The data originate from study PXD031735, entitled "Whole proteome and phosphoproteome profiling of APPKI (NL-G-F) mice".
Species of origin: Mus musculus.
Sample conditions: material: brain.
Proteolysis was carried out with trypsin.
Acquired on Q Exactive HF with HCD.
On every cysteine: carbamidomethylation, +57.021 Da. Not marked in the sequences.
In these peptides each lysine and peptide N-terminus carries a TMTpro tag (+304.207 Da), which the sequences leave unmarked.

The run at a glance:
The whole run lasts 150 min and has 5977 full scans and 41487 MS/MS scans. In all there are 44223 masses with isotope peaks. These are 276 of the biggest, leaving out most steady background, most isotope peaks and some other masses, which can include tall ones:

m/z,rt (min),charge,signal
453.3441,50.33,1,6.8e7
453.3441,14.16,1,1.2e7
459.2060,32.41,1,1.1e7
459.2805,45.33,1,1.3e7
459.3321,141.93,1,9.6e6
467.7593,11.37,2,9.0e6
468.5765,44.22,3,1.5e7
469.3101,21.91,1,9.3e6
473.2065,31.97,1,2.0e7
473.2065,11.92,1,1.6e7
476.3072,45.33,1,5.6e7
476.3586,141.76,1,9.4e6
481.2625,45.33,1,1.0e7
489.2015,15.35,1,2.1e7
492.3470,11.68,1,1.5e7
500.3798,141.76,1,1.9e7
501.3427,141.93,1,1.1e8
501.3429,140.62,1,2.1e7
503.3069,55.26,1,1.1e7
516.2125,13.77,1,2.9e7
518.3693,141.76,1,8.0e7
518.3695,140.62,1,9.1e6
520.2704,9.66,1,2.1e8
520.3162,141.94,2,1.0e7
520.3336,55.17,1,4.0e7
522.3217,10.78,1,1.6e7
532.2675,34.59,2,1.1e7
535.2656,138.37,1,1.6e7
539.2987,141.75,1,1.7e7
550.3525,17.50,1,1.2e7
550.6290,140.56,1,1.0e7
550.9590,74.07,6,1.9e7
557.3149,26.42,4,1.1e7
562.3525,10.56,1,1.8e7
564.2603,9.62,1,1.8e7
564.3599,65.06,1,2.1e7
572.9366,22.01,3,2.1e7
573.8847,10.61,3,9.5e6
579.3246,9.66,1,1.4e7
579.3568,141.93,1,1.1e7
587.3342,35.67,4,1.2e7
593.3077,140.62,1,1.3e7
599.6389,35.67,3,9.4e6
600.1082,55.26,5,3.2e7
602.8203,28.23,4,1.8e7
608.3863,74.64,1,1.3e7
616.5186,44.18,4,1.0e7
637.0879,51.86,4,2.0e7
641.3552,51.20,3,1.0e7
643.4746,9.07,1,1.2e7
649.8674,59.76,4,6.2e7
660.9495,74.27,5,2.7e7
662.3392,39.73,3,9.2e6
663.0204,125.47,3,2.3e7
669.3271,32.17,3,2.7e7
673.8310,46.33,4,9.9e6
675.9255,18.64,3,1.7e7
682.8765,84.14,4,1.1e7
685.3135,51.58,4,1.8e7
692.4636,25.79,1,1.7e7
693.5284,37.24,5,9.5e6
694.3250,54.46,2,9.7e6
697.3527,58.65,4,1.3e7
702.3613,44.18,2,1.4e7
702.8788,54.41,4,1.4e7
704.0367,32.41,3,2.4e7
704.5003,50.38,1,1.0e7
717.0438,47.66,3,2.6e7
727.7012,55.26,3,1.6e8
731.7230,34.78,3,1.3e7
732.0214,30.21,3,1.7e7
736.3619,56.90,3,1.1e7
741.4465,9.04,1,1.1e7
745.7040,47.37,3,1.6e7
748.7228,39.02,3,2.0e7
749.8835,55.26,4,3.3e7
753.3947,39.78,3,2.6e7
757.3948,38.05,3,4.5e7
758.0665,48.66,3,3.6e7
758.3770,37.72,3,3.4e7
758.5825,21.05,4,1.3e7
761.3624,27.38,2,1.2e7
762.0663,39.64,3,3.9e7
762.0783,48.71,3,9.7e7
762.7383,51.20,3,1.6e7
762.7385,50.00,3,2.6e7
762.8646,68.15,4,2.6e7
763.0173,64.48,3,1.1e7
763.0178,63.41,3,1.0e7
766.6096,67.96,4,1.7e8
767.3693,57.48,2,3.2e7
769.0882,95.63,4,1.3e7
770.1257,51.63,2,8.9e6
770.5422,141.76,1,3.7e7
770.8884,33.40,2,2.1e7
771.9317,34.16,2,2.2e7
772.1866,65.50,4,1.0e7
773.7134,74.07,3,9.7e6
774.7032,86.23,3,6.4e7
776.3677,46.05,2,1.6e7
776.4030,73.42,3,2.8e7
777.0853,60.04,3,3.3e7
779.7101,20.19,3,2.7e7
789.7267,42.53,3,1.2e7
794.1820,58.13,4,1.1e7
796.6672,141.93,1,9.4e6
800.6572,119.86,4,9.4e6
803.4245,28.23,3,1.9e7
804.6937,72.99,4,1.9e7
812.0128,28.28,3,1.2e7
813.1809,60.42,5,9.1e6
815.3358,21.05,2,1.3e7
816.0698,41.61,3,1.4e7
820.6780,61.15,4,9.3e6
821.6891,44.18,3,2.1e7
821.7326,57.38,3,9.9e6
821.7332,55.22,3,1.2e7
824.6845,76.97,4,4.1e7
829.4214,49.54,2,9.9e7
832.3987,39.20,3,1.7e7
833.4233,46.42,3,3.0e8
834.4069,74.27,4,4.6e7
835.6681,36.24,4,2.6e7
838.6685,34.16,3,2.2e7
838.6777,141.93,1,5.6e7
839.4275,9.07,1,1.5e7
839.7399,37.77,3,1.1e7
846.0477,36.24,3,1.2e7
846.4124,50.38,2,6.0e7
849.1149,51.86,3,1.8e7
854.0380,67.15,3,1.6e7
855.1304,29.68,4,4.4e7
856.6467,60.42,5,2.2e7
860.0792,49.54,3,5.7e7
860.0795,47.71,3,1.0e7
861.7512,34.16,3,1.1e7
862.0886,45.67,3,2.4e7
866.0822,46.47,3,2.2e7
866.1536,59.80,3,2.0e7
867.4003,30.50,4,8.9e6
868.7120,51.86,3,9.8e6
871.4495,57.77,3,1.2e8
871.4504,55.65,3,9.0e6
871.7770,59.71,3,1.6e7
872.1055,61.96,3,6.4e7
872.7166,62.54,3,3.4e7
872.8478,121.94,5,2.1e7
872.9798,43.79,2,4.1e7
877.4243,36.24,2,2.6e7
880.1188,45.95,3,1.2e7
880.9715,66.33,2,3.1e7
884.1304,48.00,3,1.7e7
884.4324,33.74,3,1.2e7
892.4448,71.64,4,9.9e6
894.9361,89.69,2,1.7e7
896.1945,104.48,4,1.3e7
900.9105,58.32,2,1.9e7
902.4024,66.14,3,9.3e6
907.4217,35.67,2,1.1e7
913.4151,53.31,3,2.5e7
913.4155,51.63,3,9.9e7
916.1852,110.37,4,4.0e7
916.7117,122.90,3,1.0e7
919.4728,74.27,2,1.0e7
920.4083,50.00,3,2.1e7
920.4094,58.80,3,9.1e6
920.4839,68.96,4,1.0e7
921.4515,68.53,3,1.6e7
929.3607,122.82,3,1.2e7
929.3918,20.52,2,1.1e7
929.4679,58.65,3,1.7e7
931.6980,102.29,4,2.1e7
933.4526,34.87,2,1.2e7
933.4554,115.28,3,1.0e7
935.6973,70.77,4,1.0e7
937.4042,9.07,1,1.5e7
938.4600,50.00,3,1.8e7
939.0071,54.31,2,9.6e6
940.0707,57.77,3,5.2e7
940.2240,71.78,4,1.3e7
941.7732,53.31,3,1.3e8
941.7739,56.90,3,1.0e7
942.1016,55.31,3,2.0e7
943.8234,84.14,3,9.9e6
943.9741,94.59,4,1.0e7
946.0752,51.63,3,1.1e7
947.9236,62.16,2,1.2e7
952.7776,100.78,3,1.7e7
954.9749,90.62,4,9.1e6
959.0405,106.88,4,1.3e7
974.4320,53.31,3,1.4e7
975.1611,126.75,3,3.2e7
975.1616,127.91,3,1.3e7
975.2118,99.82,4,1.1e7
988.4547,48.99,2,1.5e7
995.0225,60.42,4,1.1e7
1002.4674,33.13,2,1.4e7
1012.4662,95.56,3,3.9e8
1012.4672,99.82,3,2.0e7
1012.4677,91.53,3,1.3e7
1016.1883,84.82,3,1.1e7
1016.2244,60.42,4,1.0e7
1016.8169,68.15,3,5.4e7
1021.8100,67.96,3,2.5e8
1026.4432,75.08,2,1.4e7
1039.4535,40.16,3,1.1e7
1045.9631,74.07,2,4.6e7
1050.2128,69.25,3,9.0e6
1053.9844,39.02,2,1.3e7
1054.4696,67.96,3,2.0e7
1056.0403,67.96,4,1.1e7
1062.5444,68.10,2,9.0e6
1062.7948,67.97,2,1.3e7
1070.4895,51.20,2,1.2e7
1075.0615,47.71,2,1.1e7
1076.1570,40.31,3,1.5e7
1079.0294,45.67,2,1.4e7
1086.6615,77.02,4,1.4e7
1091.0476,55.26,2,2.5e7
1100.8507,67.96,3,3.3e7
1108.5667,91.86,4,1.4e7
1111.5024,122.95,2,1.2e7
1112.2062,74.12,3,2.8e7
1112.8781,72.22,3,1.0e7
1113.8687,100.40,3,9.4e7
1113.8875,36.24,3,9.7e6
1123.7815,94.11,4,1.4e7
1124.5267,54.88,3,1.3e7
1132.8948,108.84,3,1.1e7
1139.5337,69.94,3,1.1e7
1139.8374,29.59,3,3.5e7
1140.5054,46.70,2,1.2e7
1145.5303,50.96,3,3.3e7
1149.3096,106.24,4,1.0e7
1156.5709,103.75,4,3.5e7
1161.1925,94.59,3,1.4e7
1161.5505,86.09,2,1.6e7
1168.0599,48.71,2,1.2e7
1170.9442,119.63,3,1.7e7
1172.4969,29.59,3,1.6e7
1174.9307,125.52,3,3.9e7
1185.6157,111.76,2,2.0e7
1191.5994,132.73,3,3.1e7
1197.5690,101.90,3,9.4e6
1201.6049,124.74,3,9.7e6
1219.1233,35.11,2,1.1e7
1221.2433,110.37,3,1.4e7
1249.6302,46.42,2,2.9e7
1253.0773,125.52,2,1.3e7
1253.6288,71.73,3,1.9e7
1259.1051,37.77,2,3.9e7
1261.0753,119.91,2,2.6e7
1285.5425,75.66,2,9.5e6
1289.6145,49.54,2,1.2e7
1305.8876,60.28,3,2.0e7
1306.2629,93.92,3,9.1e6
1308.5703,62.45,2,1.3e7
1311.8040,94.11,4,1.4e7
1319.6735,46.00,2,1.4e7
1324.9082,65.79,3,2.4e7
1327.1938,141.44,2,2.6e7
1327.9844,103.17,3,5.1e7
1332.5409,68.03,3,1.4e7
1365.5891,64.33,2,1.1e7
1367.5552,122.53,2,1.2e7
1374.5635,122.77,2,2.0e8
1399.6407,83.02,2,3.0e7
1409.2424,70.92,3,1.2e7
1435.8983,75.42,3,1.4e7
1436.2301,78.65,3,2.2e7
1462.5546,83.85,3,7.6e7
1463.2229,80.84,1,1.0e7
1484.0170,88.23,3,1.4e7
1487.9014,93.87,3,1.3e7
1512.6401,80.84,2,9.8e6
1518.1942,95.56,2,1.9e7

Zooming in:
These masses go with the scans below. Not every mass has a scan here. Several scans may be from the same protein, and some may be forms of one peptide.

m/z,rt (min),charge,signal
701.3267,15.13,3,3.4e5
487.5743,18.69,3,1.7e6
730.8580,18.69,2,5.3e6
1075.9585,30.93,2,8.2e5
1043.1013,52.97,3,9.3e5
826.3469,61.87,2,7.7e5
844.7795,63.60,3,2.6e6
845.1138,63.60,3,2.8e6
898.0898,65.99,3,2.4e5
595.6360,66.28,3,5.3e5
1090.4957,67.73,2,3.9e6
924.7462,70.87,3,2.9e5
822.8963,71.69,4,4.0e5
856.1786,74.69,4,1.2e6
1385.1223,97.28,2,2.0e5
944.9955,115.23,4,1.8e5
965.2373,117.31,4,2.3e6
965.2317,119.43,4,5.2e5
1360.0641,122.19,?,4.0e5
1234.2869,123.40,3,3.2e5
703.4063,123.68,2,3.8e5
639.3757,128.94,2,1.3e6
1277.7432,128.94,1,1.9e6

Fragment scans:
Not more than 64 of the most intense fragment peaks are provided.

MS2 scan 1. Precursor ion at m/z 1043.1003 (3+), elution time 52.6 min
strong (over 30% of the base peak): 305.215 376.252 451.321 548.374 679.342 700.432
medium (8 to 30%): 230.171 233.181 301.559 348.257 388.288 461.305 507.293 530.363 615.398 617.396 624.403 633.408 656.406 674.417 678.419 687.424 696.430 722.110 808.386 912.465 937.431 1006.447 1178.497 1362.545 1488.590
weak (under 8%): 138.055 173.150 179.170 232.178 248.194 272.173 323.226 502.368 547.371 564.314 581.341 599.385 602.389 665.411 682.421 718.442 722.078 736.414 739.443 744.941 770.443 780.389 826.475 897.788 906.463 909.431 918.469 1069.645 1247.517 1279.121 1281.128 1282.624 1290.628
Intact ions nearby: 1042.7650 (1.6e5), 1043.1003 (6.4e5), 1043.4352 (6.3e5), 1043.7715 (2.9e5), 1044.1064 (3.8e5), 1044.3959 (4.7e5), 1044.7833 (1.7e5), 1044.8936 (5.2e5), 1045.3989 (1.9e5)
Fragment annotation:
m/z 451.32: y(1)
m/z 548.37: y(2)
m/z 376.25: b(1)
m/z 507.29: b(2)
m/z 564.31: b(3)
m/z 679.34: b(4)
m/z 808.39: b(5)
m/z 937.43: b(6)
m/z 530.36: y(2)-H2O
m/z 617.40: y(3)-H3PO4
m/z 718.44: y(4)-H3PO4
m/z 624.40: y(6)-H3PO4²⁺
m/z 736.41: y(8)-H3PO4²⁺
m/z 1006.45: b(7)-H3PO4
m/z 1178.50: b(9)-H3PO4
m/z 348.26: a(1)
m/z 780.39: a(5)
m/z 909.43: a(6)
m/z 305.22: cleaved tag
Sequence: AMGDEES(ph)GDS(ph)DGS(ph)PKTS(ph)PK
Posterior probability: 0.95
Alternatives: none in contention
From: Disks large-associated protein 3 (Dlgap3, Q6PFD5)

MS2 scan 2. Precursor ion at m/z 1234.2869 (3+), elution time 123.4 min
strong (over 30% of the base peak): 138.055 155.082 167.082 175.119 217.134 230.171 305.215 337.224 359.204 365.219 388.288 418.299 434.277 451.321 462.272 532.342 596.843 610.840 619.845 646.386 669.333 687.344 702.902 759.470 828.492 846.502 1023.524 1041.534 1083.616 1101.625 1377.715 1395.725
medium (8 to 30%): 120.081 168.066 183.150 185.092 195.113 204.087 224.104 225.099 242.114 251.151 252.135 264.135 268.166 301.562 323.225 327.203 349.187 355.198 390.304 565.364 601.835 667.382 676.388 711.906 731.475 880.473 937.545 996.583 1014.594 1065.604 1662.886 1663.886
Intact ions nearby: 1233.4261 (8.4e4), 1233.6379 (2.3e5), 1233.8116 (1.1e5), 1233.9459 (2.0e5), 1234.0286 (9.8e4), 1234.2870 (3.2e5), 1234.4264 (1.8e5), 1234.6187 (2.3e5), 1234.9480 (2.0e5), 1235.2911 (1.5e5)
Fragment annotation:
m/z 175.12: y(1)
m/z 359.20: y(3)
m/z 252.14: y(5)²⁺
m/z 687.34: y(7)
m/z 1041.53: y(11)
m/z 1395.73: y(15)
m/z 1662.89: y(18)
m/z 880.47: y(19)²⁺
m/z 418.30: b(1)
m/z 532.34: b(2)
m/z 646.39: b(3)
m/z 759.47: b(4)
m/z 846.50: b(5)
m/z 1014.59: b(7)
m/z 1101.63: b(8)
m/z 619.85: b(9)²⁺
m/z 676.39: b(10)²⁺
m/z 711.91: b(11)²⁺
m/z 669.33: y(7)-H2O
m/z 1023.52: y(11)-H2O
m/z 1377.72: y(15)-H2O
m/z 828.49: b(5)-H2O
m/z 996.58: b(7)-H2O
m/z 1083.62: b(8)-H2O
m/z 610.84: b(9)-H2O²⁺
m/z 667.38: b(10)-H2O²⁺
m/z 702.90: b(11)-H2O²⁺
m/z 390.30: a(1)
m/z 731.48: a(4)
m/z 155.08: internal PG
m/z 167.08: internal SP-H2O
m/z 185.09: internal SP
m/z 195.11: internal PP
m/z 224.10: internal PSG-H2O
m/z 225.10: internal SH
m/z 242.11: internal PSG
m/z 251.15: internal HL
m/z 268.17: internal PGL
m/z 349.19: internal PPPG
m/z 355.20: internal GLPS
m/z 365.22: internal PPGL
m/z 462.27: internal PPPGL
m/z 305.22: cleaved tag
m/z 1663.89: y(18)+i
Sequence: LNNLSPASHLASS(ph)S(ph)PPPGLPSGLPSGLPSGSPSR isolated at M+1
Posterior probability: 0.35
Alternatives: LNNLSPASHLAS(ph)SS(ph)PPPGLPSGLPSGLPSGSPSR isolated at M+1, probability 0.30; LNNLSPAS(ph)HLASSS(ph)PPPGLPSGLPSGLPSGSPSR isolated at M+1, probability 0.10; LNNLSPASHLAS(ph)S(ph)SPPPGLPSGLPSGLPSGSPSR isolated at M+1, probability 0.05
From: SRC kinase signaling inhibitor 1 (Srcin1, Q9QWI6)

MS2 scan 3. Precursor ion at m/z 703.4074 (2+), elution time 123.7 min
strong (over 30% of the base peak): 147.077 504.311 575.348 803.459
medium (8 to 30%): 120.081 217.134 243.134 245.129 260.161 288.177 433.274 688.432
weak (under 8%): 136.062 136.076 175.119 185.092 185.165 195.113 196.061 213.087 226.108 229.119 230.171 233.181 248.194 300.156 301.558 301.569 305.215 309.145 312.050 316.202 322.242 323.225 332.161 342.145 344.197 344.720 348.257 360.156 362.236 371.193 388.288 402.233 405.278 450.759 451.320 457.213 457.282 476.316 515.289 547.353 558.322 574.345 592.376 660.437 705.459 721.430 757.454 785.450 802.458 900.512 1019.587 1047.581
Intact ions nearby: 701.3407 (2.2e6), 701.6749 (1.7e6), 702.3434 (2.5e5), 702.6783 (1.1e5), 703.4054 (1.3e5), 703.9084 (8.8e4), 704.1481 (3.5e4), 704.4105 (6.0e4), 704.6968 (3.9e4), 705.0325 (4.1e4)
Fragment annotation:
m/z 147.08: y(1)
m/z 260.16: y(2)
m/z 433.27: b(1)
m/z 504.31: b(2)
m/z 575.35: b(3)
m/z 688.43: b(4)
m/z 803.46: b(5)
m/z 900.51: b(6)
m/z 1047.58: b(7)
m/z 243.13: y(2)-NH3
m/z 558.32: b(3)-NH3
m/z 785.45: b(5)-H2O
m/z 405.28: a(1)
m/z 476.32: a(2)
m/z 547.35: a(3)
m/z 660.44: a(4)
m/z 1019.59: a(7)
m/z 185.09: internal DP-CO
m/z 213.09: internal DP
m/z 217.13: internal PF-CO
m/z 229.12: internal LD
m/z 245.13: internal PF
m/z 300.16: internal ALD
m/z 344.20: internal PFV
m/z 360.16: internal DPF
m/z 371.19: internal AALD
m/z 457.28: internal PFVL
m/z 120.08: imm F
m/z 305.22: cleaved tag
Sequence: QAALDPFVLQ
Posterior probability: 0.99
Alternatives: none in contention
From: Receptor-type tyrosine-protein phosphatase zeta (Ptprz1, B9EKR1)

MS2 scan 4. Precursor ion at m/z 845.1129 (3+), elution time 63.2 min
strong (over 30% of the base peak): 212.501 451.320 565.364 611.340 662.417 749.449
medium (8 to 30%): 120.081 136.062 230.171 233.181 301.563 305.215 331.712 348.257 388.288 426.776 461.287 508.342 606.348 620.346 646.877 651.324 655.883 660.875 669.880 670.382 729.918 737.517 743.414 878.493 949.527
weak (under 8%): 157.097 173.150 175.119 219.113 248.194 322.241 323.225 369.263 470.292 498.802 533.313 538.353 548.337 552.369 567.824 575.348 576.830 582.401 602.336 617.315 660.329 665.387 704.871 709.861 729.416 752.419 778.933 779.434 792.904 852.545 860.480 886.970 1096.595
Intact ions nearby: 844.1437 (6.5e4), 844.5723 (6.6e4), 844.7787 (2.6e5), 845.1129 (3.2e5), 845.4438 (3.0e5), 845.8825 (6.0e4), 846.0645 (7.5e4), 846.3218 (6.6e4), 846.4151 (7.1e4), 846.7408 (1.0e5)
Fragment annotation:
m/z 451.32: y(1)
m/z 508.34: y(2)
m/z 565.36: y(3)
m/z 662.42: y(4)
m/z 331.71: y(4)²⁺
m/z 749.45: y(5)
m/z 878.49: y(6)
m/z 949.53: y(7)
m/z 1096.60: y(8)
m/z 737.52: b(1)
m/z 369.26: b(1)²⁺
m/z 852.55: b(2)
m/z 426.78: b(2)²⁺
m/z 470.29: b(3)²⁺
m/z 498.80: b(4)²⁺
m/z 548.34: y(3)-NH3
m/z 860.48: y(6)-H2O
m/z 461.29: b(3)-H2O²⁺
m/z 533.31: b(5)-H3PO4²⁺
m/z 576.83: b(6)-H3PO4²⁺
m/z 620.35: b(7)-H3PO4²⁺
m/z 660.33: b(7)-H2O²⁺
m/z 669.88: b(8)-H3PO4²⁺
m/z 709.86: b(8)-H2O²⁺
m/z 743.41: b(9)-H3PO4²⁺
m/z 778.93: b(10)-H3PO4²⁺
m/z 886.97: b(12)-H3PO4²⁺
m/z 219.11: internal FA
m/z 120.08: imm F
m/z 305.22: cleaved tag
m/z 670.38: b(8)-H3PO4²⁺+i
m/z 779.43: b(10)-H3PO4²⁺+i
Sequence: KDSGS(ph)SSVFAESPGGK isolated at M+1
Posterior probability: 0.80
Alternatives: KDS(ph)GSSSVFAESPGGK isolated at M+1, probability 0.10; KDSGSS(ph)SVFAESPGGK isolated at M+1, probability 0.10
From: SRC kinase signaling inhibitor 1 (Srcin1, Q9QWI6)

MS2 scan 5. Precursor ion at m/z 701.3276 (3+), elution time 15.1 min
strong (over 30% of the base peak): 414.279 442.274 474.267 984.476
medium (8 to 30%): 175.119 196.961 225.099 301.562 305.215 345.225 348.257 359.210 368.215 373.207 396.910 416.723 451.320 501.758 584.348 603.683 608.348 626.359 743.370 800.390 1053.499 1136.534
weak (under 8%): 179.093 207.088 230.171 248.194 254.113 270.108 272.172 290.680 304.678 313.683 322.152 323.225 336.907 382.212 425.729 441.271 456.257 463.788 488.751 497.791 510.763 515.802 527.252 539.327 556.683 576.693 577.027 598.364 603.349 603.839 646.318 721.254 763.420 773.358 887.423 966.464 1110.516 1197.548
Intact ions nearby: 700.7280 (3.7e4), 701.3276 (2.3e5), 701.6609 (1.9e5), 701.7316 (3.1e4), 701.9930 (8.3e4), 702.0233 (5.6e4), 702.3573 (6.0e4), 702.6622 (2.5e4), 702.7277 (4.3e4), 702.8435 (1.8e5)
Fragment annotation:
m/z 175.12: y(1)
m/z 345.23: y(3)
m/z 474.27: y(4)
m/z 646.32: y(6)
m/z 743.37: y(7)
m/z 800.39: y(8)
m/z 887.42: y(9)
m/z 984.48: y(10)
m/z 442.27: b(1)
m/z 539.33: b(2)
m/z 626.36: b(3)
m/z 313.68: b(3)²⁺
m/z 763.42: b(4)
m/z 382.21: b(4)²⁺
m/z 425.73: b(5)²⁺
m/z 456.26: y(4)-H2O
m/z 966.46: y(10)-H2O
m/z 1053.50: y(11)-H3PO4
m/z 527.25: y(11)-H3PO4²⁺
m/z 608.35: b(3)-H2O
m/z 304.68: b(3)-H2O²⁺
m/z 373.21: b(4)-H2O²⁺
m/z 416.72: b(5)-H2O²⁺
m/z 510.76: b(7)-H3PO4²⁺
m/z 1197.55: b(8)-H2O
m/z 414.28: a(1)
m/z 598.36: a(3)
m/z 207.09: internal SH-H2O
m/z 225.10: internal SH
m/z 270.11: internal PGD
m/z 322.15: internal PSH
m/z 305.22: cleaved tag
Sequence: HPSHSTS(ph)PSGPGDEVAR
Posterior probability: 0.95
Alternatives: none in contention
From: Arfaptin-2 (Arfip2, Q8K221)

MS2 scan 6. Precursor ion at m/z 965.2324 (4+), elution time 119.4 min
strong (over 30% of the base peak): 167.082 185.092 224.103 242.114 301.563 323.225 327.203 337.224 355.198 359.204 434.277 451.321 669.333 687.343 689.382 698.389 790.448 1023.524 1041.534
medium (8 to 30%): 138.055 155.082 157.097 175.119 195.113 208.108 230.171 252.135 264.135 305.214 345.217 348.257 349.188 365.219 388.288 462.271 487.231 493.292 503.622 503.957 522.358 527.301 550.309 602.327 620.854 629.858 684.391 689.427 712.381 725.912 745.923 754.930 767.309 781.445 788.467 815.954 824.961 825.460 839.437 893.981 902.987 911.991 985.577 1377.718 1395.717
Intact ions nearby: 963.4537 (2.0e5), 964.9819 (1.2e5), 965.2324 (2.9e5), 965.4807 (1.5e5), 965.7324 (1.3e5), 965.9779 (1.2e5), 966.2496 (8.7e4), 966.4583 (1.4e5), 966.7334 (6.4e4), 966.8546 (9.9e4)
Fragment annotation:
m/z 175.12: y(1)
m/z 359.20: y(3)
m/z 252.14: y(5)²⁺
m/z 687.34: y(7)
m/z 1041.53: y(11)
m/z 1395.72: y(15)
m/z 689.43: b(3)
m/z 345.22: b(3)²⁺
m/z 669.33: y(7)-H2O
m/z 839.44: y(9)-H2O
m/z 1023.52: y(11)-H2O
m/z 1377.72: y(15)-H2O
m/z 985.58: b(6)-H3PO4
m/z 493.29: b(6)-H3PO4²⁺
m/z 224.10: internal PSG-H2O
m/z 242.11: internal PSG
m/z 349.19: internal PPPG
m/z 355.20: internal GLPS
m/z 365.22: internal PPGL
m/z 462.27: internal PPPGL
m/z 305.21: cleaved tag
Sequence: RLN(deam)NLS(ph)PAS(ph)HLASSSPPPGLPSGLPSGLPSGSPSR isolated at M+1
Posterior probability: 0.60
Alternatives: none in contention
From: SRC kinase signaling inhibitor 1 (Srcin1, Q9QWI6), if the peptide is right

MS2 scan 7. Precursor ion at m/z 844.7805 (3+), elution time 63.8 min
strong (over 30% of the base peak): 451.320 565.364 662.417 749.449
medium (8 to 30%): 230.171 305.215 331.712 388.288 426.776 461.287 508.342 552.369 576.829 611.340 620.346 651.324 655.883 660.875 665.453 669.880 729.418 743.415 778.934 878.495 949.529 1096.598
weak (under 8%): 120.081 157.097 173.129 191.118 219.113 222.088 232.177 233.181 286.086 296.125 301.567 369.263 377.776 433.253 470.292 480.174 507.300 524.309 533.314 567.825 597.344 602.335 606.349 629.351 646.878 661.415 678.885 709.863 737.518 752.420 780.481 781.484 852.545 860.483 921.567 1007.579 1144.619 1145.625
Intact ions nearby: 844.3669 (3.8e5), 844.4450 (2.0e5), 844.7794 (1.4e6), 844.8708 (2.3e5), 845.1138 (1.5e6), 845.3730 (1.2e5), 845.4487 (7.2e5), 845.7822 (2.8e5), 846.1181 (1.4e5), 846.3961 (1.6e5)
Fragment annotation:
m/z 451.32: y(1)
m/z 508.34: y(2)
m/z 565.36: y(3)
m/z 662.42: y(4)
m/z 331.71: y(4)²⁺
m/z 749.45: y(5)
m/z 878.50: y(6)
m/z 949.53: y(7)
m/z 1096.60: y(8)
m/z 737.52: b(1)
m/z 369.26: b(1)²⁺
m/z 852.55: b(2)
m/z 426.78: b(2)²⁺
m/z 860.48: y(6)-H2O
m/z 921.57: b(3)-H3PO4
m/z 461.29: b(3)-H3PO4²⁺
m/z 533.31: b(5)-H3PO4²⁺
m/z 576.83: b(6)-H3PO4²⁺
m/z 620.35: b(7)-H3PO4²⁺
m/z 669.88: b(8)-H3PO4²⁺
m/z 709.86: b(8)-H2O²⁺
m/z 743.42: b(9)-H3PO4²⁺
m/z 778.93: b(10)-H3PO4²⁺
m/z 191.12: internal FA-CO
m/z 219.11: internal FA
m/z 120.08: imm F
m/z 305.22: cleaved tag
Sequence: KDS(ph)GSSSVFAESPGGK
Posterior probability: 0.70
Alternatives: KDSGS(ph)SSVFAESPGGK, probability 0.25
From: SRC kinase signaling inhibitor 1 (Srcin1, Q9QWI6)

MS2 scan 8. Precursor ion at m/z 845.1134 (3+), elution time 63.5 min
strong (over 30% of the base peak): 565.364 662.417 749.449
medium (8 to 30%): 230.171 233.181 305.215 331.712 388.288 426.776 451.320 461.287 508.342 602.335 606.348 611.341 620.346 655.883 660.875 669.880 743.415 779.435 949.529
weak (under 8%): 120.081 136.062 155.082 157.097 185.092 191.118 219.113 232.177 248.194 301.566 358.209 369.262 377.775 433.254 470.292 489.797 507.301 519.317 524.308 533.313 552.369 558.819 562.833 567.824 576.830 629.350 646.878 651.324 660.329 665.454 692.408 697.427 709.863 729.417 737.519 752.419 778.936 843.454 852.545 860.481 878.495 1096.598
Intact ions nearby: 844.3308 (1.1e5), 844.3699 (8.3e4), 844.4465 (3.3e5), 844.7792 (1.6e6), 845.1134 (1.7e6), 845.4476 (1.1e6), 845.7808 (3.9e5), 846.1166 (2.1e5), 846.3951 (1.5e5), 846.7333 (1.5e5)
Fragment annotation:
m/z 451.32: y(1)
m/z 508.34: y(2)
m/z 565.36: y(3)
m/z 662.42: y(4)
m/z 331.71: y(4)²⁺
m/z 749.45: y(5)
m/z 878.50: y(6)
m/z 949.53: y(7)
m/z 1096.60: y(8)
m/z 737.52: b(1)
m/z 369.26: b(1)²⁺
m/z 852.55: b(2)
m/z 426.78: b(2)²⁺
m/z 860.48: y(6)-H2O
m/z 461.29: b(3)-H3PO4²⁺
m/z 489.80: b(4)-H3PO4²⁺
m/z 533.31: b(5)-H3PO4²⁺
m/z 576.83: b(6)-H3PO4²⁺
m/z 620.35: b(7)-H3PO4²⁺
m/z 660.33: b(7)-H2O²⁺
m/z 669.88: b(8)-H3PO4²⁺
m/z 709.86: b(8)-H2O²⁺
m/z 743.42: b(9)-H3PO4²⁺
m/z 778.94: b(10)-H3PO4²⁺
m/z 843.45: b(11)-H3PO4²⁺
m/z 155.08: internal PG
m/z 157.10: internal SP-CO
m/z 185.09: internal SP
m/z 191.12: internal FA-CO
m/z 219.11: internal FA
m/z 120.08: imm F
m/z 305.22: cleaved tag
m/z 779.44: b(10)-H3PO4²⁺+i
Sequence: KDS(ph)GSSSVFAESPGGK isolated at M+1
Posterior probability: 0.90
Alternatives: KDSGS(ph)SSVFAESPGGK isolated at M+1, probability 0.10
From: SRC kinase signaling inhibitor 1 (Srcin1, Q9QWI6)

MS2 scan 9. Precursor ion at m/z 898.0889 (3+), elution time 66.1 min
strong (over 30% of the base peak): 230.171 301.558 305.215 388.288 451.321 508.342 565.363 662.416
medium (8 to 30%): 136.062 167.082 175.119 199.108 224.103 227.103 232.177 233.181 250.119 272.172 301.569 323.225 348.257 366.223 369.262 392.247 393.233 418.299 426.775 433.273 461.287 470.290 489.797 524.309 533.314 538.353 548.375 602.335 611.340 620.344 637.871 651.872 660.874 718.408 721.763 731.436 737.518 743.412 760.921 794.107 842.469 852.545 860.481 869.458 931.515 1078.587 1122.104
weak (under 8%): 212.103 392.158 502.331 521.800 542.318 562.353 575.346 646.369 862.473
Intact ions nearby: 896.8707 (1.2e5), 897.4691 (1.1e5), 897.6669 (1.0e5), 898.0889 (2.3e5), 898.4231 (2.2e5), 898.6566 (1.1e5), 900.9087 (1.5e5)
Fragment annotation:
m/z 451.32: y(1)
m/z 508.34: y(2)
m/z 565.36: y(3)
m/z 662.42: y(4)
m/z 737.52: b(1)
m/z 369.26: b(1)²⁺
m/z 852.55: b(2)
m/z 426.78: b(2)²⁺
m/z 731.44: y(5)-H3PO4
m/z 366.22: y(5)-H3PO4²⁺
m/z 860.48: y(6)-H3PO4
m/z 931.52: y(7)-H3PO4
m/z 1078.59: y(8)-H3PO4
m/z 461.29: b(3)-H3PO4²⁺
m/z 489.80: b(4)-H3PO4²⁺
m/z 533.31: b(5)-H3PO4²⁺
m/z 212.10: internal PGG
m/z 305.22: cleaved tag
Sequence: KDS(ph)GSSS(ph)VFAES(ph)PGGK
Posterior probability: 0.45
Alternatives: KDS(ph)GSS(ph)SVFAES(ph)PGGK, probability 0.35
From: SRC kinase signaling inhibitor 1 (Srcin1, Q9QWI6)

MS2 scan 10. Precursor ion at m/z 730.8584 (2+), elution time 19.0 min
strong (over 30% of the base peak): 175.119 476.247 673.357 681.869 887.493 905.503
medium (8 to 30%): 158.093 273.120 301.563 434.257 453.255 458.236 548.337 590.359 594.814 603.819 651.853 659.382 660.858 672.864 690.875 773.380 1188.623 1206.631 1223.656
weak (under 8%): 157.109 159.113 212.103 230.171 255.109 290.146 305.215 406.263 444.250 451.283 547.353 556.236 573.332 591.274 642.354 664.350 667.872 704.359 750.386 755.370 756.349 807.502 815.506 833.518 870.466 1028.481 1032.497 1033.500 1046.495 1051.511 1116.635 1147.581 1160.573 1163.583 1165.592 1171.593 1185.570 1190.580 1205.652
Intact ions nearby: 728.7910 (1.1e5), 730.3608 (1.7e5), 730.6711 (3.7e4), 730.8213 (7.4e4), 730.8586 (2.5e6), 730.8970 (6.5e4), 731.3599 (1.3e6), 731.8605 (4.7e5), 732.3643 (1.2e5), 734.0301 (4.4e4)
Fragment annotation:
m/z 175.12: y(1)
m/z 290.15: y(2)
m/z 476.25: y(4)
m/z 591.27: y(5)
m/z 704.36: y(6)
m/z 434.26: b(1)
m/z 590.36: b(2)
m/z 157.11: y(1)-H2O
m/z 158.09: y(1)-NH3
m/z 273.12: y(2)-NH3
m/z 458.24: y(4)-H2O
m/z 773.38: y(7)-H3PO4
m/z 573.33: b(2)-NH3
m/z 659.38: b(3)-H3PO4
m/z 887.49: b(5)-H3PO4
m/z 444.25: b(5)-H3PO4²⁺
m/z 1188.62: b(8)-H3PO4
m/z 594.81: b(8)-H3PO4²⁺
m/z 406.26: a(1)
m/z 681.87: prec-H3PO4²⁺
m/z 305.22: cleaved tag
Sequence: ERS(ph)LDSVDR
Posterior probability: 0.99
Alternatives: none in contention
From: Disks large-associated protein 3 (Dlgap3, Q6PFD5)

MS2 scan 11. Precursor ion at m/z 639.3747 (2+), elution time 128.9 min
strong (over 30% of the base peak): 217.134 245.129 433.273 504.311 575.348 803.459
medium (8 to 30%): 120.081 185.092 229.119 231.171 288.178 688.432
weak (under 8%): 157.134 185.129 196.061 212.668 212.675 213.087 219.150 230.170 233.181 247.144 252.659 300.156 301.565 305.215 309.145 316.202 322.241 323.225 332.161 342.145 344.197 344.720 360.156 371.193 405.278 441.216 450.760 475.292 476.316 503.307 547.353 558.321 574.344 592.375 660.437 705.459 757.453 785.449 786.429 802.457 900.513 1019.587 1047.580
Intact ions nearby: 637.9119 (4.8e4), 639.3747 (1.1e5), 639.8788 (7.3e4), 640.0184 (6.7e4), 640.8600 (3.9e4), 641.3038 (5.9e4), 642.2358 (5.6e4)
Against scan 3, this peptide measures about 128.07 Da lighter. The peaks in common include that scan's b(1), b(2), b(3), b(4), b(5), b(6) and b(7).
Fragment annotation:
m/z 231.17: y(2)
m/z 475.29: y(4)
m/z 433.27: b(1)
m/z 504.31: b(2)
m/z 575.35: b(3)
m/z 688.43: b(4)
m/z 803.46: b(5)
m/z 900.51: b(6)
m/z 1047.58: b(7)
m/z 558.32: b(3)-NH3
m/z 785.45: b(5)-H2O
m/z 786.43: b(5)-NH3
m/z 405.28: a(1)
m/z 476.32: a(2)
m/z 547.35: a(3)
m/z 660.44: a(4)
m/z 1019.59: a(7)
m/z 157.13: internal AL-CO
m/z 185.09: internal DP-CO
m/z 185.13: internal AL
m/z 213.09: internal DP
m/z 217.13: internal PF-CO
m/z 219.15: internal FV-CO
m/z 229.12: internal LD
m/z 245.13: internal PF
m/z 247.14: internal FV
m/z 300.16: internal ALD
m/z 344.20: internal PFV
m/z 360.16: internal DPF
m/z 371.19: internal AALD
m/z 120.08: imm F
m/z 305.22: cleaved tag
Sequence: QAALDPFVL
Posterior probability: 0.99
Alternatives: none in contention
From: Receptor-type tyrosine-protein phosphatase zeta (Ptprz1, B9EKR1)

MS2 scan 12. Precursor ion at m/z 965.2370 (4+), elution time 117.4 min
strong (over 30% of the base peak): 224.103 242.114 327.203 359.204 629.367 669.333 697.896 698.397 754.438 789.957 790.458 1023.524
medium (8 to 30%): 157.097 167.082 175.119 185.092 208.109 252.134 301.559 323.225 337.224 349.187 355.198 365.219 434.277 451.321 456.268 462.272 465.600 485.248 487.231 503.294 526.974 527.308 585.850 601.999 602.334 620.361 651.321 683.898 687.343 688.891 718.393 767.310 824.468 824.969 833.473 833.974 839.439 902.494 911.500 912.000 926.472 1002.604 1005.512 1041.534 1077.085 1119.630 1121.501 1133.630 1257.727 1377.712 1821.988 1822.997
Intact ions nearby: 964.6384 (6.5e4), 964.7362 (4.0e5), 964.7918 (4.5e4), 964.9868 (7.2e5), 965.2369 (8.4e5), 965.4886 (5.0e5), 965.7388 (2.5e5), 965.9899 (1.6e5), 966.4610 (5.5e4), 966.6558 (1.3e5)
Fragment annotation:
m/z 175.12: y(1)
m/z 359.20: y(3)
m/z 767.31: y(7)
m/z 1121.50: y(11)
m/z 1002.60: b(6)
m/z 585.85: b(8)²⁺
m/z 1257.73: b(9)
m/z 629.37: b(9)²⁺
m/z 697.90: b(10)²⁺
m/z 465.60: b(10)³⁺
m/z 754.44: b(11)²⁺
m/z 503.29: b(11)³⁺
m/z 789.96: b(12)²⁺
m/z 526.97: b(12)³⁺
m/z 833.47: b(13)²⁺
m/z 485.25: y(5)-H3PO4
m/z 669.33: y(7)-H3PO4
m/z 839.44: y(9)-H3PO4
m/z 926.47: y(10)-H3PO4
m/z 1023.52: y(11)-H3PO4
m/z 1377.71: y(15)-H3PO4
m/z 620.36: b(9)-H2O²⁺
m/z 688.89: b(10)-H2O²⁺
m/z 824.47: b(13)-H2O²⁺
m/z 1821.99: b(15)-H3PO4
m/z 911.50: b(15)-H3PO4²⁺
m/z 157.10: internal SP-CO
m/z 167.08: internal SP-H2O
m/z 185.09: internal SP
m/z 224.10: internal PSG-H2O
m/z 242.11: internal PSG
m/z 252.13: internal PPG
m/z 349.19: internal PPPG
m/z 355.20: internal GLPS
m/z 365.22: internal PPGL
m/z 462.27: internal PPPGL
m/z 527.31: b(12)³⁺+i
m/z 698.40: b(10)²⁺+i
m/z 790.46: b(12)²⁺+i
m/z 824.97: b(13)-H2O²⁺+i
m/z 833.97: b(13)²⁺+i
m/z 912.00: b(15)-H3PO4²⁺+i
m/z 1823.00: b(15)-H3PO4+i
Sequence: RLNNLSPASHLASSS(ph)PPPGLPSGLPSGLPSGS(ph)PSR isolated at M+2
Posterior probability: 0.65
Alternatives: RLNNLSPASHLASS(ph)SPPPGLPSGLPSGLPSGS(ph)PSR isolated at M+2, probability 0.10; RLNNLSPASHLAS(ph)SSPPPGLPSGLPSGLPSGS(ph)PSR isolated at M+2, probability 0.10
From: SRC kinase signaling inhibitor 1 (Srcin1, Q9QWI6)

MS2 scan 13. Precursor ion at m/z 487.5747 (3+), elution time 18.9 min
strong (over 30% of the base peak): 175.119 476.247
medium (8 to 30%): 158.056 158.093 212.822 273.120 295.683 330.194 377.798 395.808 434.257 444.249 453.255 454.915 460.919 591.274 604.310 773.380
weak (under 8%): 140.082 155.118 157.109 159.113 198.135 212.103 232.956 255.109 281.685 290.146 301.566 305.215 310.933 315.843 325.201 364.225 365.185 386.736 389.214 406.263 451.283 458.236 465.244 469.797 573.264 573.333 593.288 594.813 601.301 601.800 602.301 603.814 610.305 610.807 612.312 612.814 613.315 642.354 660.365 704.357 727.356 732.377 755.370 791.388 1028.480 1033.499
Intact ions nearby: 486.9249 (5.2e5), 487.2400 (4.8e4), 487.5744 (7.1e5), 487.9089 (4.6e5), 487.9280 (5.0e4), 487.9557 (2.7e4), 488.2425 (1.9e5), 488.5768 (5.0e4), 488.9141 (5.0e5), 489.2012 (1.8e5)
The same neutral mass as scan 10, in a different charge state and at about the same time. Shared peaks include that scan's b(1), y(1), y(2), y(4), y(5) and y(6).
Fragment annotation:
m/z 175.12: y(1)
m/z 290.15: y(2)
m/z 389.21: y(3)
m/z 476.25: y(4)
m/z 591.27: y(5)
m/z 704.36: y(6)
m/z 434.26: b(1)
m/z 295.68: b(2)²⁺
m/z 157.11: y(1)-H2O
m/z 158.09: y(1)-NH3
m/z 273.12: y(2)-NH3
m/z 458.24: y(4)-H2O
m/z 573.26: y(5)-H2O
m/z 773.38: y(7)-H3PO4
m/z 465.24: y(8)-H3PO4²⁺
m/z 573.33: b(2)-NH3
m/z 330.19: b(3)-H3PO4²⁺
m/z 386.74: b(4)-H3PO4²⁺
m/z 444.25: b(5)-H3PO4²⁺
m/z 594.81: b(8)-H3PO4²⁺
m/z 406.26: a(1)
m/z 454.92: prec-H3PO4³⁺
m/z 305.22: cleaved tag
Sequence: ERS(ph)LDSVDR
Posterior probability: 0.99
Alternatives: none in contention
From: Disks large-associated protein 3 (Dlgap3, Q6PFD5)

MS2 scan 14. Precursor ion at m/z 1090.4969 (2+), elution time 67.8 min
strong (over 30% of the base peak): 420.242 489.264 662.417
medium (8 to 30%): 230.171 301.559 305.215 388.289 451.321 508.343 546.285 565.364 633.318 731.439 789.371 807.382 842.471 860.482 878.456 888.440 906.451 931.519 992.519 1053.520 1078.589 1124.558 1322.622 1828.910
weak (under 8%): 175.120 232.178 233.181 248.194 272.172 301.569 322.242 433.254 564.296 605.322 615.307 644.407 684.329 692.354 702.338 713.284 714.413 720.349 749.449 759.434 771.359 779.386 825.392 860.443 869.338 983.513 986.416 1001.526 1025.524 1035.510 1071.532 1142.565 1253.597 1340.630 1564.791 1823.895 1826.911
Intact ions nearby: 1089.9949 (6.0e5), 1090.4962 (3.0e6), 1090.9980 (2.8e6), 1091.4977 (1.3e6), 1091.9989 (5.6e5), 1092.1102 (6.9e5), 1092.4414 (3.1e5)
Fragment annotation:
m/z 451.32: y(1)
m/z 508.34: y(2)
m/z 565.36: y(3)
m/z 662.42: y(4)
m/z 420.24: b(1)
m/z 644.41: y(4)-H2O
m/z 731.44: y(5)-H3PO4
m/z 860.48: y(6)-H3PO4
m/z 931.52: y(7)-H3PO4
m/z 1078.59: y(8)-H3PO4
m/z 489.26: b(2)-H3PO4
m/z 546.29: b(3)-H3PO4
m/z 633.32: b(4)-H3PO4
m/z 713.28: b(4)-H2O
m/z 720.35: b(5)-H3PO4
m/z 807.38: b(6)-H3PO4
m/z 906.45: b(7)-H3PO4
m/z 986.42: b(7)-H2O
m/z 1053.52: b(8)-H3PO4
m/z 1124.56: b(9)-H3PO4
m/z 1253.60: b(10)-H3PO4
m/z 305.22: cleaved tag
Sequence: DS(ph)GSSSVFAES(ph)PGGK
Posterior probability: 0.60
Alternatives: DSGS(ph)SSVFAES(ph)PGGK, probability 0.25; DSGSS(ph)SVFAES(ph)PGGK, probability 0.10
From: SRC kinase signaling inhibitor 1 (Srcin1, Q9QWI6)

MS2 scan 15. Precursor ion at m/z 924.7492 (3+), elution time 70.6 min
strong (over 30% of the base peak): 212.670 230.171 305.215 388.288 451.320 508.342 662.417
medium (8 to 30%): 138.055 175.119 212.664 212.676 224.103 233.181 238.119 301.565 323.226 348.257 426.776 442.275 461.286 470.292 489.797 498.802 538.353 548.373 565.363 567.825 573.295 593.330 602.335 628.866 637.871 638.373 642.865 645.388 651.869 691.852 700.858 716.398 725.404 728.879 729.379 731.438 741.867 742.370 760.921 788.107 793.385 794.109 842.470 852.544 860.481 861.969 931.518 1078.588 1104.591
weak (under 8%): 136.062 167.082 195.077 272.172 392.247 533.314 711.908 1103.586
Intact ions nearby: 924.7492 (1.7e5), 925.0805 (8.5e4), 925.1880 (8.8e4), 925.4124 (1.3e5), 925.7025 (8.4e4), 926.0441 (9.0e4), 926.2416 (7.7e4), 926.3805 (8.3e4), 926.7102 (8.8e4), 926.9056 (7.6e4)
Fragment annotation:
m/z 451.32: y(1)
m/z 508.34: y(2)
m/z 565.36: y(3)
m/z 662.42: y(4)
m/z 852.54: b(2)
m/z 426.78: b(2)²⁺
m/z 645.39: y(4)-NH3
m/z 731.44: y(5)-H3PO4
m/z 860.48: y(6)-H3PO4
m/z 931.52: y(7)-H3PO4
m/z 1078.59: y(8)-H3PO4
m/z 461.29: b(3)-H3PO4²⁺
m/z 489.80: b(4)-H3PO4²⁺
m/z 533.31: b(5)-H3PO4²⁺
m/z 573.30: b(5)-H2O²⁺
m/z 305.22: cleaved tag
Sequence: KDS(ph)GSS(ph)S(ph)VFAES(ph)PGGK
Posterior probability: 0.40
Alternatives: KDS(ph)GS(ph)SS(ph)VFAES(ph)PGGK, probability 0.25; KDSGS(ph)S(ph)S(ph)VFAES(ph)PGGK, probability 0.15; KDS(ph)GS(ph)S(ph)SVFAES(ph)PGGK, probability 0.15
From: SRC kinase signaling inhibitor 1 (Srcin1, Q9QWI6)

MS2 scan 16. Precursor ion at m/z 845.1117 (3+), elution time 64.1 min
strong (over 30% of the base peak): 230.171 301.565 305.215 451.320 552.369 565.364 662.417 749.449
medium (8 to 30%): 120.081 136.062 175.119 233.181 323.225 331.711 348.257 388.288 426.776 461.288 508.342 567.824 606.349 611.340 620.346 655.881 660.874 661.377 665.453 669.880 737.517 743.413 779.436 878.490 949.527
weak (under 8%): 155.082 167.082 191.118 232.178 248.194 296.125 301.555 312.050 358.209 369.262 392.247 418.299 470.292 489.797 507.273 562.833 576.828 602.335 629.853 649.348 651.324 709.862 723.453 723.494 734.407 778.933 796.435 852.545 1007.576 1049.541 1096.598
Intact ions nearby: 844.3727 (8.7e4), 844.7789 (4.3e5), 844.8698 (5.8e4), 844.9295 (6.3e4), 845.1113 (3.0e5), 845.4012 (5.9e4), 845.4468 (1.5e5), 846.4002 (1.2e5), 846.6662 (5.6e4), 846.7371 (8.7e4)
Fragment annotation:
m/z 451.32: y(1)
m/z 508.34: y(2)
m/z 565.36: y(3)
m/z 662.42: y(4)
m/z 331.71: y(4)²⁺
m/z 749.45: y(5)
m/z 878.49: y(6)
m/z 949.53: y(7)
m/z 1096.60: y(8)
m/z 737.52: b(1)
m/z 369.26: b(1)²⁺
m/z 852.55: b(2)
m/z 426.78: b(2)²⁺
m/z 461.29: b(3)-H3PO4²⁺
m/z 489.80: b(4)-H3PO4²⁺
m/z 576.83: b(6)-H3PO4²⁺
m/z 620.35: b(7)-H3PO4²⁺
m/z 669.88: b(8)-H3PO4²⁺
m/z 709.86: b(8)-H2O²⁺
m/z 743.41: b(9)-H3PO4²⁺
m/z 778.93: b(10)-H3PO4²⁺
m/z 155.08: internal PG
m/z 120.08: imm F
m/z 305.22: cleaved tag
m/z 779.44: b(10)-H3PO4²⁺+i
Sequence: KDS(ph)GSSSVFAESPGGK isolated at M+1
Posterior probability: 0.85
Alternatives: KDSGSS(ph)SVFAESPGGK isolated at M+1, probability 0.05
From: SRC kinase signaling inhibitor 1 (Srcin1, Q9QWI6)

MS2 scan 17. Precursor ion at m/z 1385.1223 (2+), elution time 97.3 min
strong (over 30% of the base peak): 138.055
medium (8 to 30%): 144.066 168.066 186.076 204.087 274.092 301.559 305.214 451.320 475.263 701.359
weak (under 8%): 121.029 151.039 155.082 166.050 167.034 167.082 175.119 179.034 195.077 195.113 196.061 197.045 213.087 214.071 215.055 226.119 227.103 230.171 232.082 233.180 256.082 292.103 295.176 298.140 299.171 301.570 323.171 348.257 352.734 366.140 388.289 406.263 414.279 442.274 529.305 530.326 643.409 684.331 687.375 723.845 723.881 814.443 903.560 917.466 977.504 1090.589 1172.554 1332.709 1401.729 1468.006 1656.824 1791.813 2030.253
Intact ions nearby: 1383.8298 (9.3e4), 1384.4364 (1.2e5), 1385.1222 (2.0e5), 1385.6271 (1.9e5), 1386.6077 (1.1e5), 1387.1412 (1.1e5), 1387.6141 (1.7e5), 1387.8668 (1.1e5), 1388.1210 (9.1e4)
Fragment annotation:
m/z 175.12: y(1)
m/z 475.26: y(4)
m/z 701.36: y(6)
m/z 814.44: y(7)
m/z 977.50: y(8)
m/z 1090.59: y(9)
m/z 1332.71: y(11)
m/z 442.27: b(1)
m/z 529.31: b(2)
m/z 687.38: b(4)
m/z 917.47: b(6)
m/z 684.33: y(6)-NH3
m/z 1401.73: y(12)-H3PO4
m/z 1172.55: b(9)-H3PO4
m/z 414.28: a(1)
m/z 305.21: cleaved tag
Sequence: HSSATES(ph)ADS(ph)IEIYIPEAQTR
Posterior probability: 0.95
Alternatives: none in contention
From: Disks large-associated protein 3 (Dlgap3, Q6PFD5)

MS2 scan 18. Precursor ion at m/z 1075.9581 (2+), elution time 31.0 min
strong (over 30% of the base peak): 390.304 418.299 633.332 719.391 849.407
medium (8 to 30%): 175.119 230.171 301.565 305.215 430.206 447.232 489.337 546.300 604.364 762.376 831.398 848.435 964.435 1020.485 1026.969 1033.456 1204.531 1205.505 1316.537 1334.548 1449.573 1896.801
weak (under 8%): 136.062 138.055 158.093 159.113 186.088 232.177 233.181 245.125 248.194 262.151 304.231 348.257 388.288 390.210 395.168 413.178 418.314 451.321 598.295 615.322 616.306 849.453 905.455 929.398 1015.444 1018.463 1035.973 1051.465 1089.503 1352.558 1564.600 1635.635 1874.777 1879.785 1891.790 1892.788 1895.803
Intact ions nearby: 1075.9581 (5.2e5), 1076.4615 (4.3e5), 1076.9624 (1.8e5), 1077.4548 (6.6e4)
Fragment annotation:
m/z 175.12: y(1)
m/z 262.15: y(2)
m/z 390.21: y(3)
m/z 447.23: y(4)
m/z 546.30: y(5)
m/z 633.33: y(6)
m/z 762.38: y(7)
m/z 849.41: y(8)
m/z 964.44: y(9)
m/z 418.30: b(1)
m/z 489.34: b(2)
m/z 604.36: b(3)
m/z 719.39: b(4)
m/z 848.44: b(5)
m/z 905.46: b(6)
m/z 1020.49: b(7)
m/z 158.09: y(1)-NH3
m/z 245.13: y(2)-NH3
m/z 430.21: y(4)-NH3
m/z 615.32: y(6)-H2O
m/z 616.31: y(6)-NH3
m/z 831.40: y(8)-H2O
m/z 1033.46: y(10)-H3PO4
m/z 1205.51: y(12)-H3PO4
m/z 1334.55: y(13)-H3PO4
m/z 1449.57: y(14)-H3PO4
m/z 1564.60: y(15)-H3PO4
m/z 1635.64: y(16)-H3PO4
m/z 1089.50: b(8)-H3PO4
m/z 1204.53: b(9)-H3PO4
m/z 390.30: a(1)
m/z 1026.97: prec-H3PO4²⁺
m/z 186.09: internal GQ
m/z 305.22: cleaved tag
Sequence: LADDEGDS(ph)DSESVGQSR
Posterior probability: 0.99
Alternatives: none in contention
From: Tyrosine-protein kinase BAZ1B (Baz1b, Q9Z277)

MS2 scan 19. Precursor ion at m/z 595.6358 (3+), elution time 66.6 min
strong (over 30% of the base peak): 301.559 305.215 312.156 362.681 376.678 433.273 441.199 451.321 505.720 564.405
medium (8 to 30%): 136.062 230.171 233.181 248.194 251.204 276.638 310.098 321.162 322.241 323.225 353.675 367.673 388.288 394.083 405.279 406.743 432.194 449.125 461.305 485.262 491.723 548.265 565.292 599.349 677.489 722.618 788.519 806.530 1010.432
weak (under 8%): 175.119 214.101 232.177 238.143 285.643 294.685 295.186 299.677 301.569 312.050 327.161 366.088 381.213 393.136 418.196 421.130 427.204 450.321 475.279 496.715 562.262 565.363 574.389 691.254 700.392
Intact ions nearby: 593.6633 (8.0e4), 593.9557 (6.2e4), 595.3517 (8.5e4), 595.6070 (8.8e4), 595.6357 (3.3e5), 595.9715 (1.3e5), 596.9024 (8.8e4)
Fragment annotation: -
Sequence: none found

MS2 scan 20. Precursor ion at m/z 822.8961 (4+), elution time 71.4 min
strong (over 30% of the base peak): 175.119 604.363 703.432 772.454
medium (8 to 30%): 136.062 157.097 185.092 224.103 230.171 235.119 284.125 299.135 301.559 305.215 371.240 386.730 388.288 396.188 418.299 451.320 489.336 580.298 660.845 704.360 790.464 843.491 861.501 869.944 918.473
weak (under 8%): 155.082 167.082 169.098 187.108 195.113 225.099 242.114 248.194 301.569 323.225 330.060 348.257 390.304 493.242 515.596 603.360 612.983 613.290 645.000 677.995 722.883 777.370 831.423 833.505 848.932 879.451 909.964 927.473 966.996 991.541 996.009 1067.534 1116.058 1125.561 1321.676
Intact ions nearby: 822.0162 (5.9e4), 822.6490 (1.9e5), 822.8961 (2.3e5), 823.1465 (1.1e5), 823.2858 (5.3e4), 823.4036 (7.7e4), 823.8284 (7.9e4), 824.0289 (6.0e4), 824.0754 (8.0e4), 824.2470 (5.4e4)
Fragment annotation:
m/z 175.12: y(1)
m/z 371.24: y(3)
m/z 418.30: b(1)
m/z 489.34: b(2)
m/z 604.36: b(3)
m/z 703.43: b(4)
m/z 790.46: b(5)
m/z 861.50: b(6)
m/z 1125.56: b(8)
m/z 991.54: y(10)-H3PO4
m/z 927.47: y(18)-H3PO4²⁺
m/z 772.45: b(5)-H2O
m/z 843.49: b(6)-H2O
m/z 390.30: a(1)
m/z 833.51: a(6)
m/z 155.08: internal GP
m/z 157.10: internal SP-CO
m/z 167.08: internal SP-H2O
m/z 169.10: internal AP
m/z 185.09: internal SP
m/z 187.11: internal VS
m/z 195.11: internal PP
m/z 224.10: internal SGP-H2O
m/z 225.10: internal HS
m/z 235.12: internal PH
m/z 242.11: internal SGP
m/z 305.22: cleaved tag
Sequence: LADVSAPS(ph)GGPPPPHSPYSGPPSRGS(ph)PVR isolated at M+1
Posterior probability: 0.30
Alternatives: LADVSAPSGGPPPPHS(ph)PYSGPPSRGS(ph)PVR isolated at M+1, probability 0.20; LADVSAPS(ph)GGPPPPHS(ph)PYSGPPSRGSPVR isolated at M+1, probability 0.10; LADVSAPS(ph)GGPPPPHSPYSGPPS(ph)RGSPVR isolated at M+1, probability 0.05
From: SRC kinase signaling inhibitor 1 (Srcin1, Q9QWI6), if the peptide is right

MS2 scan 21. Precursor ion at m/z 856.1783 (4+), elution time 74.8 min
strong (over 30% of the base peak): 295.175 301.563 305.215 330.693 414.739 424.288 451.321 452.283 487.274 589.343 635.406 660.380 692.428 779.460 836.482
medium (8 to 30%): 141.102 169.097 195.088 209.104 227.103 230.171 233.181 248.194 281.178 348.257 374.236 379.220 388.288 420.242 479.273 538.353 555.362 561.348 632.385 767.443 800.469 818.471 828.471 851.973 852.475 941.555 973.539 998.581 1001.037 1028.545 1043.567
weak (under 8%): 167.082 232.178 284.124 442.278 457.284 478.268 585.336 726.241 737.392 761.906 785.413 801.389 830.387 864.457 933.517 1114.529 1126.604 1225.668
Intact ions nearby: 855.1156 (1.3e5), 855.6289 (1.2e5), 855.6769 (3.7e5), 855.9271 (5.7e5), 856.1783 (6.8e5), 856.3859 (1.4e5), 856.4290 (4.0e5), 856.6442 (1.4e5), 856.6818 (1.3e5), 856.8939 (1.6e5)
Fragment annotation:
m/z 451.32: y(1)
m/z 538.35: y(2)
m/z 635.41: y(3)
m/z 692.43: y(4)
m/z 779.46: y(5)
m/z 836.48: y(6)
m/z 973.54: y(7)
m/z 487.27: y(7)²⁺
m/z 585.34: y(9)²⁺
m/z 452.28: b(1)
m/z 589.34: b(2)
m/z 295.18: b(2)²⁺
m/z 660.38: b(3)
m/z 330.69: b(3)²⁺
m/z 379.22: b(4)²⁺
m/z 828.47: b(5)
m/z 414.74: b(5)²⁺
m/z 941.56: b(6)
m/z 998.58: b(7)
m/z 818.47: y(6)-H2O
m/z 478.27: y(7)-H2O²⁺
m/z 801.39: y(13)-H2O²⁺
m/z 851.97: b(14)-H3PO4²⁺
m/z 424.29: a(1)
m/z 561.35: a(2)
m/z 632.39: a(3)
m/z 141.10: internal AP-CO
m/z 169.10: internal AP
m/z 195.09: internal HG
m/z 209.10: internal HA
m/z 227.10: internal PE
m/z 284.12: internal GPE
m/z 305.22: cleaved tag
m/z 852.48: b(14)-H3PO4²⁺+i
Sequence: FHAPALGPEPAART(ph)PEGS(ph)PVHGSGPSK isolated at M+2
Posterior probability: 0.99
Alternatives: none in contention
From: Adenomatous polyposis coli protein 2 (Apc2, Q9Z1K7)

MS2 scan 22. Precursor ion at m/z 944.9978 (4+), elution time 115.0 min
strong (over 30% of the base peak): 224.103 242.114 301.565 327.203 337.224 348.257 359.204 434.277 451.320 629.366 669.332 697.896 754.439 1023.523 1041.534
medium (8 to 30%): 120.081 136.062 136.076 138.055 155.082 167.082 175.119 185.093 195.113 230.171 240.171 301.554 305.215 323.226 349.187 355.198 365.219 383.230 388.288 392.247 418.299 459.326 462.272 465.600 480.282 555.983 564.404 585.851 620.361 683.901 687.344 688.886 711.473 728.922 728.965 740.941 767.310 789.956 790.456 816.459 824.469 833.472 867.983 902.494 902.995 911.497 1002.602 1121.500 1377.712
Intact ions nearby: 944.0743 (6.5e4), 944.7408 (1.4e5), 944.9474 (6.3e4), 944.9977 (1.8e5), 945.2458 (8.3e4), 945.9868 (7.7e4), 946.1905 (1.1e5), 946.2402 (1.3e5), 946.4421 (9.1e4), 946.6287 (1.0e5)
Fragment annotation:
m/z 175.12: y(1)
m/z 359.20: y(3)
m/z 767.31: y(7)
m/z 1121.50: y(11)
m/z 1002.60: b(6)
m/z 585.85: b(8)²⁺
m/z 629.37: b(9)²⁺
m/z 697.90: b(10)²⁺
m/z 465.60: b(10)³⁺
m/z 754.44: b(11)²⁺
m/z 789.96: b(12)²⁺
m/z 833.47: b(13)²⁺
m/z 555.98: b(13)³⁺
m/z 669.33: y(7)-H3PO4
m/z 1023.52: y(11)-H3PO4
m/z 1377.71: y(15)-H3PO4
m/z 620.36: b(9)-H2O²⁺
m/z 688.89: b(10)-H2O²⁺
m/z 824.47: b(13)-H2O²⁺
m/z 867.98: b(14)-H2O²⁺
m/z 911.50: b(15)-H2O²⁺
m/z 224.10: internal PSG-H2O
m/z 242.11: internal PSG
m/z 349.19: internal PPPG
m/z 355.20: internal GLPS
m/z 365.22: internal PPGL
m/z 462.27: internal PPPGL
m/z 305.22: cleaved tag
m/z 790.46: b(12)²⁺+i
Sequence: RLNNLSPASHLASSSPPPGLPSGLPSGLPSGS(ph)PSR isolated at M+1
Posterior probability: 0.75
Alternatives: RLNNLSPASHLASSSPPPGLPSGLPSGLPS(ph)GSPSR isolated at M+1, probability 0.10
From: SRC kinase signaling inhibitor 1 (Srcin1, Q9QWI6)

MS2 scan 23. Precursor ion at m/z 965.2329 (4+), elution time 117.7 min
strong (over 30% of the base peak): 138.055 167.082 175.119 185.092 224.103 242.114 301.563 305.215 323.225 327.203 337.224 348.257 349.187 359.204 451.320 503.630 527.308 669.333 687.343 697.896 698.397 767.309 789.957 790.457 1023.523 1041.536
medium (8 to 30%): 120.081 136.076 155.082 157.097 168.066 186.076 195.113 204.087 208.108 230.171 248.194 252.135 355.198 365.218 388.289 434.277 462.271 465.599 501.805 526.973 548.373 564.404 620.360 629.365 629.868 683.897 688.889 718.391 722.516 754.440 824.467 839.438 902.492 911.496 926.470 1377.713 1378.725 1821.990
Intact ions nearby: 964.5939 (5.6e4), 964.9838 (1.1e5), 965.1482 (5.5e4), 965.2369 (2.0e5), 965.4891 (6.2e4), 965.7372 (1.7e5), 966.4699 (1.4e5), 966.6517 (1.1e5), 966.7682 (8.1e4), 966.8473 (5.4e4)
Fragment annotation:
m/z 175.12: y(1)
m/z 359.20: y(3)
m/z 767.31: y(7)
m/z 501.81: b(6)²⁺
m/z 629.37: b(9)²⁺
m/z 697.90: b(10)²⁺
m/z 465.60: b(10)³⁺
m/z 754.44: b(11)²⁺
m/z 789.96: b(12)²⁺
m/z 526.97: b(12)³⁺
m/z 669.33: y(7)-H3PO4
m/z 839.44: y(9)-H3PO4
m/z 926.47: y(10)-H3PO4
m/z 1023.52: y(11)-H3PO4
m/z 1377.71: y(15)-H3PO4
m/z 620.36: b(9)-H2O²⁺
m/z 688.89: b(10)-H2O²⁺
m/z 824.47: b(13)-H3PO4²⁺
m/z 1821.99: b(15)-H3PO4
m/z 911.50: b(15)-H3PO4²⁺
m/z 224.10: internal PSG-H2O
m/z 242.11: internal PSG
m/z 252.14: internal PPG
m/z 349.19: internal PPPG
m/z 355.20: internal GLPS
m/z 365.22: internal PPGL
m/z 462.27: internal PPPGL
m/z 305.22: cleaved tag
m/z 527.31: b(12)³⁺+i
m/z 629.87: b(9)²⁺+i
m/z 698.40: b(10)²⁺+i
m/z 790.46: b(12)²⁺+i
m/z 1378.73: y(15)-H3PO4+i
Sequence: RLNNLSPASHLAS(ph)SSPPPGLPSGLPSGLPSGS(ph)PSR isolated at M+2
Posterior probability: 0.50
Alternatives: RLNNLSPASHLASSS(ph)PPPGLPSGLPSGLPSGS(ph)PSR isolated at M+2, probability 0.20; RLNNLSPASHLASS(ph)SPPPGLPSGLPSGLPSGS(ph)PSR isolated at M+2, probability 0.05
From: SRC kinase signaling inhibitor 1 (Srcin1, Q9QWI6), if the peptide is right

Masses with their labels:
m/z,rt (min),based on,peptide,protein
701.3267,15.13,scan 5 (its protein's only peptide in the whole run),HPSHSTS(ph)PSGPGDEVAR,Arfip2 (rests on one peptide)
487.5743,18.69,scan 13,ERS(ph)LDSVDR,Dlgap3
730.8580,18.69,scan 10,ERS(ph)LDSVDR,Dlgap3
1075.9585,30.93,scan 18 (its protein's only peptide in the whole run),LADDEGDS(ph)DSESVGQSR,Baz1b (rests on one peptide)
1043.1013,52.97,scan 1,AMGDEES(ph)GDS(ph)DGS(ph)PKTS(ph)PK,Dlgap3
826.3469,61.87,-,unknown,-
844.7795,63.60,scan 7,KDS(ph)GSSSVFAESPGGK (site uncertain),Srcin1
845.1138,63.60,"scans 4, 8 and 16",KDS(ph)GSSSVFAESPGGK isolated at M+1 (site uncertain),Srcin1
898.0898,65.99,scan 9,KDS(ph)GSSS(ph)VFAES(ph)PGGK (site uncertain),Srcin1
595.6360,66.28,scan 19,unknown,-
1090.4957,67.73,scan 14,DS(ph)GSSSVFAES(ph)PGGK (site uncertain),Srcin1
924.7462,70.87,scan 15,KDS(ph)GSS(ph)S(ph)VFAES(ph)PGGK (site uncertain),Srcin1
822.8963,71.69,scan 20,LADVSAPS(ph)GGPPPPHSPYSGPPSRGS(ph)PVR isolated at M+1 (only a guess),"Srcin1, if the peptide is right"
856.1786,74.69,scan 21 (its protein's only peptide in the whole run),FHAPALGPEPAART(ph)PEGS(ph)PVHGSGPSK isolated at M+2,Apc2 (rests on one peptide)
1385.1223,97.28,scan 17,HSSATES(ph)ADS(ph)IEIYIPEAQTR,Dlgap3
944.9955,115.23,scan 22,RLNNLSPASHLASSSPPPGLPSGLPSGLPSGS(ph)PSR isolated at M+1 (site uncertain),Srcin1
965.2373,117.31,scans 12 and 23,RLNNLSPASHLASSS(ph)PPPGLPSGLPSGLPSGS(ph)PSR isolated at M+2 (site uncertain),Srcin1
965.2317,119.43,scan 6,RLN(deam)NLS(ph)PAS(ph)HLASSSPPPGLPSGLPSGLPSGSPSR isolated at M+1 (uncertain),"Srcin1, if the peptide is right"
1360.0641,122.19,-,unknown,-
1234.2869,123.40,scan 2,LNNLSPASHLASS(ph)S(ph)PPPGLPSGLPSGLPSGSPSR isolated at M+1 (site uncertain),Srcin1
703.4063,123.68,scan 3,QAALDPFVLQ,Ptprz1
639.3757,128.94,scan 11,QAALDPFVL,Ptprz1
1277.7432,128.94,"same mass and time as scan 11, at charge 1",QAALDPFVL,Ptprz1

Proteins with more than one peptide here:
- Scans 1, 10, 13 and 17: 3 peptides of Disks large-associated protein 3 (Dlgap3, Q6PFD5). These scans cover residues 398-416, 928-936 and 956-976 of its 977 residues.
- Scans 2, 4, 7, 8, 9, 12, 14, 15, 16 and 22: 4 peptides of SRC kinase signaling inhibitor 1 (Srcin1, Q9QWI6). These scans cover residues 361-395 and 577-592 of its 1250 residues. Scans 6, 20 and 23 may belong here too.
- Scans 3 and 11: 2 peptides of Receptor-type tyrosine-protein phosphatase zeta (Ptprz1, B9EKR1). These scans cover residues 209-218 of its 2312 residues.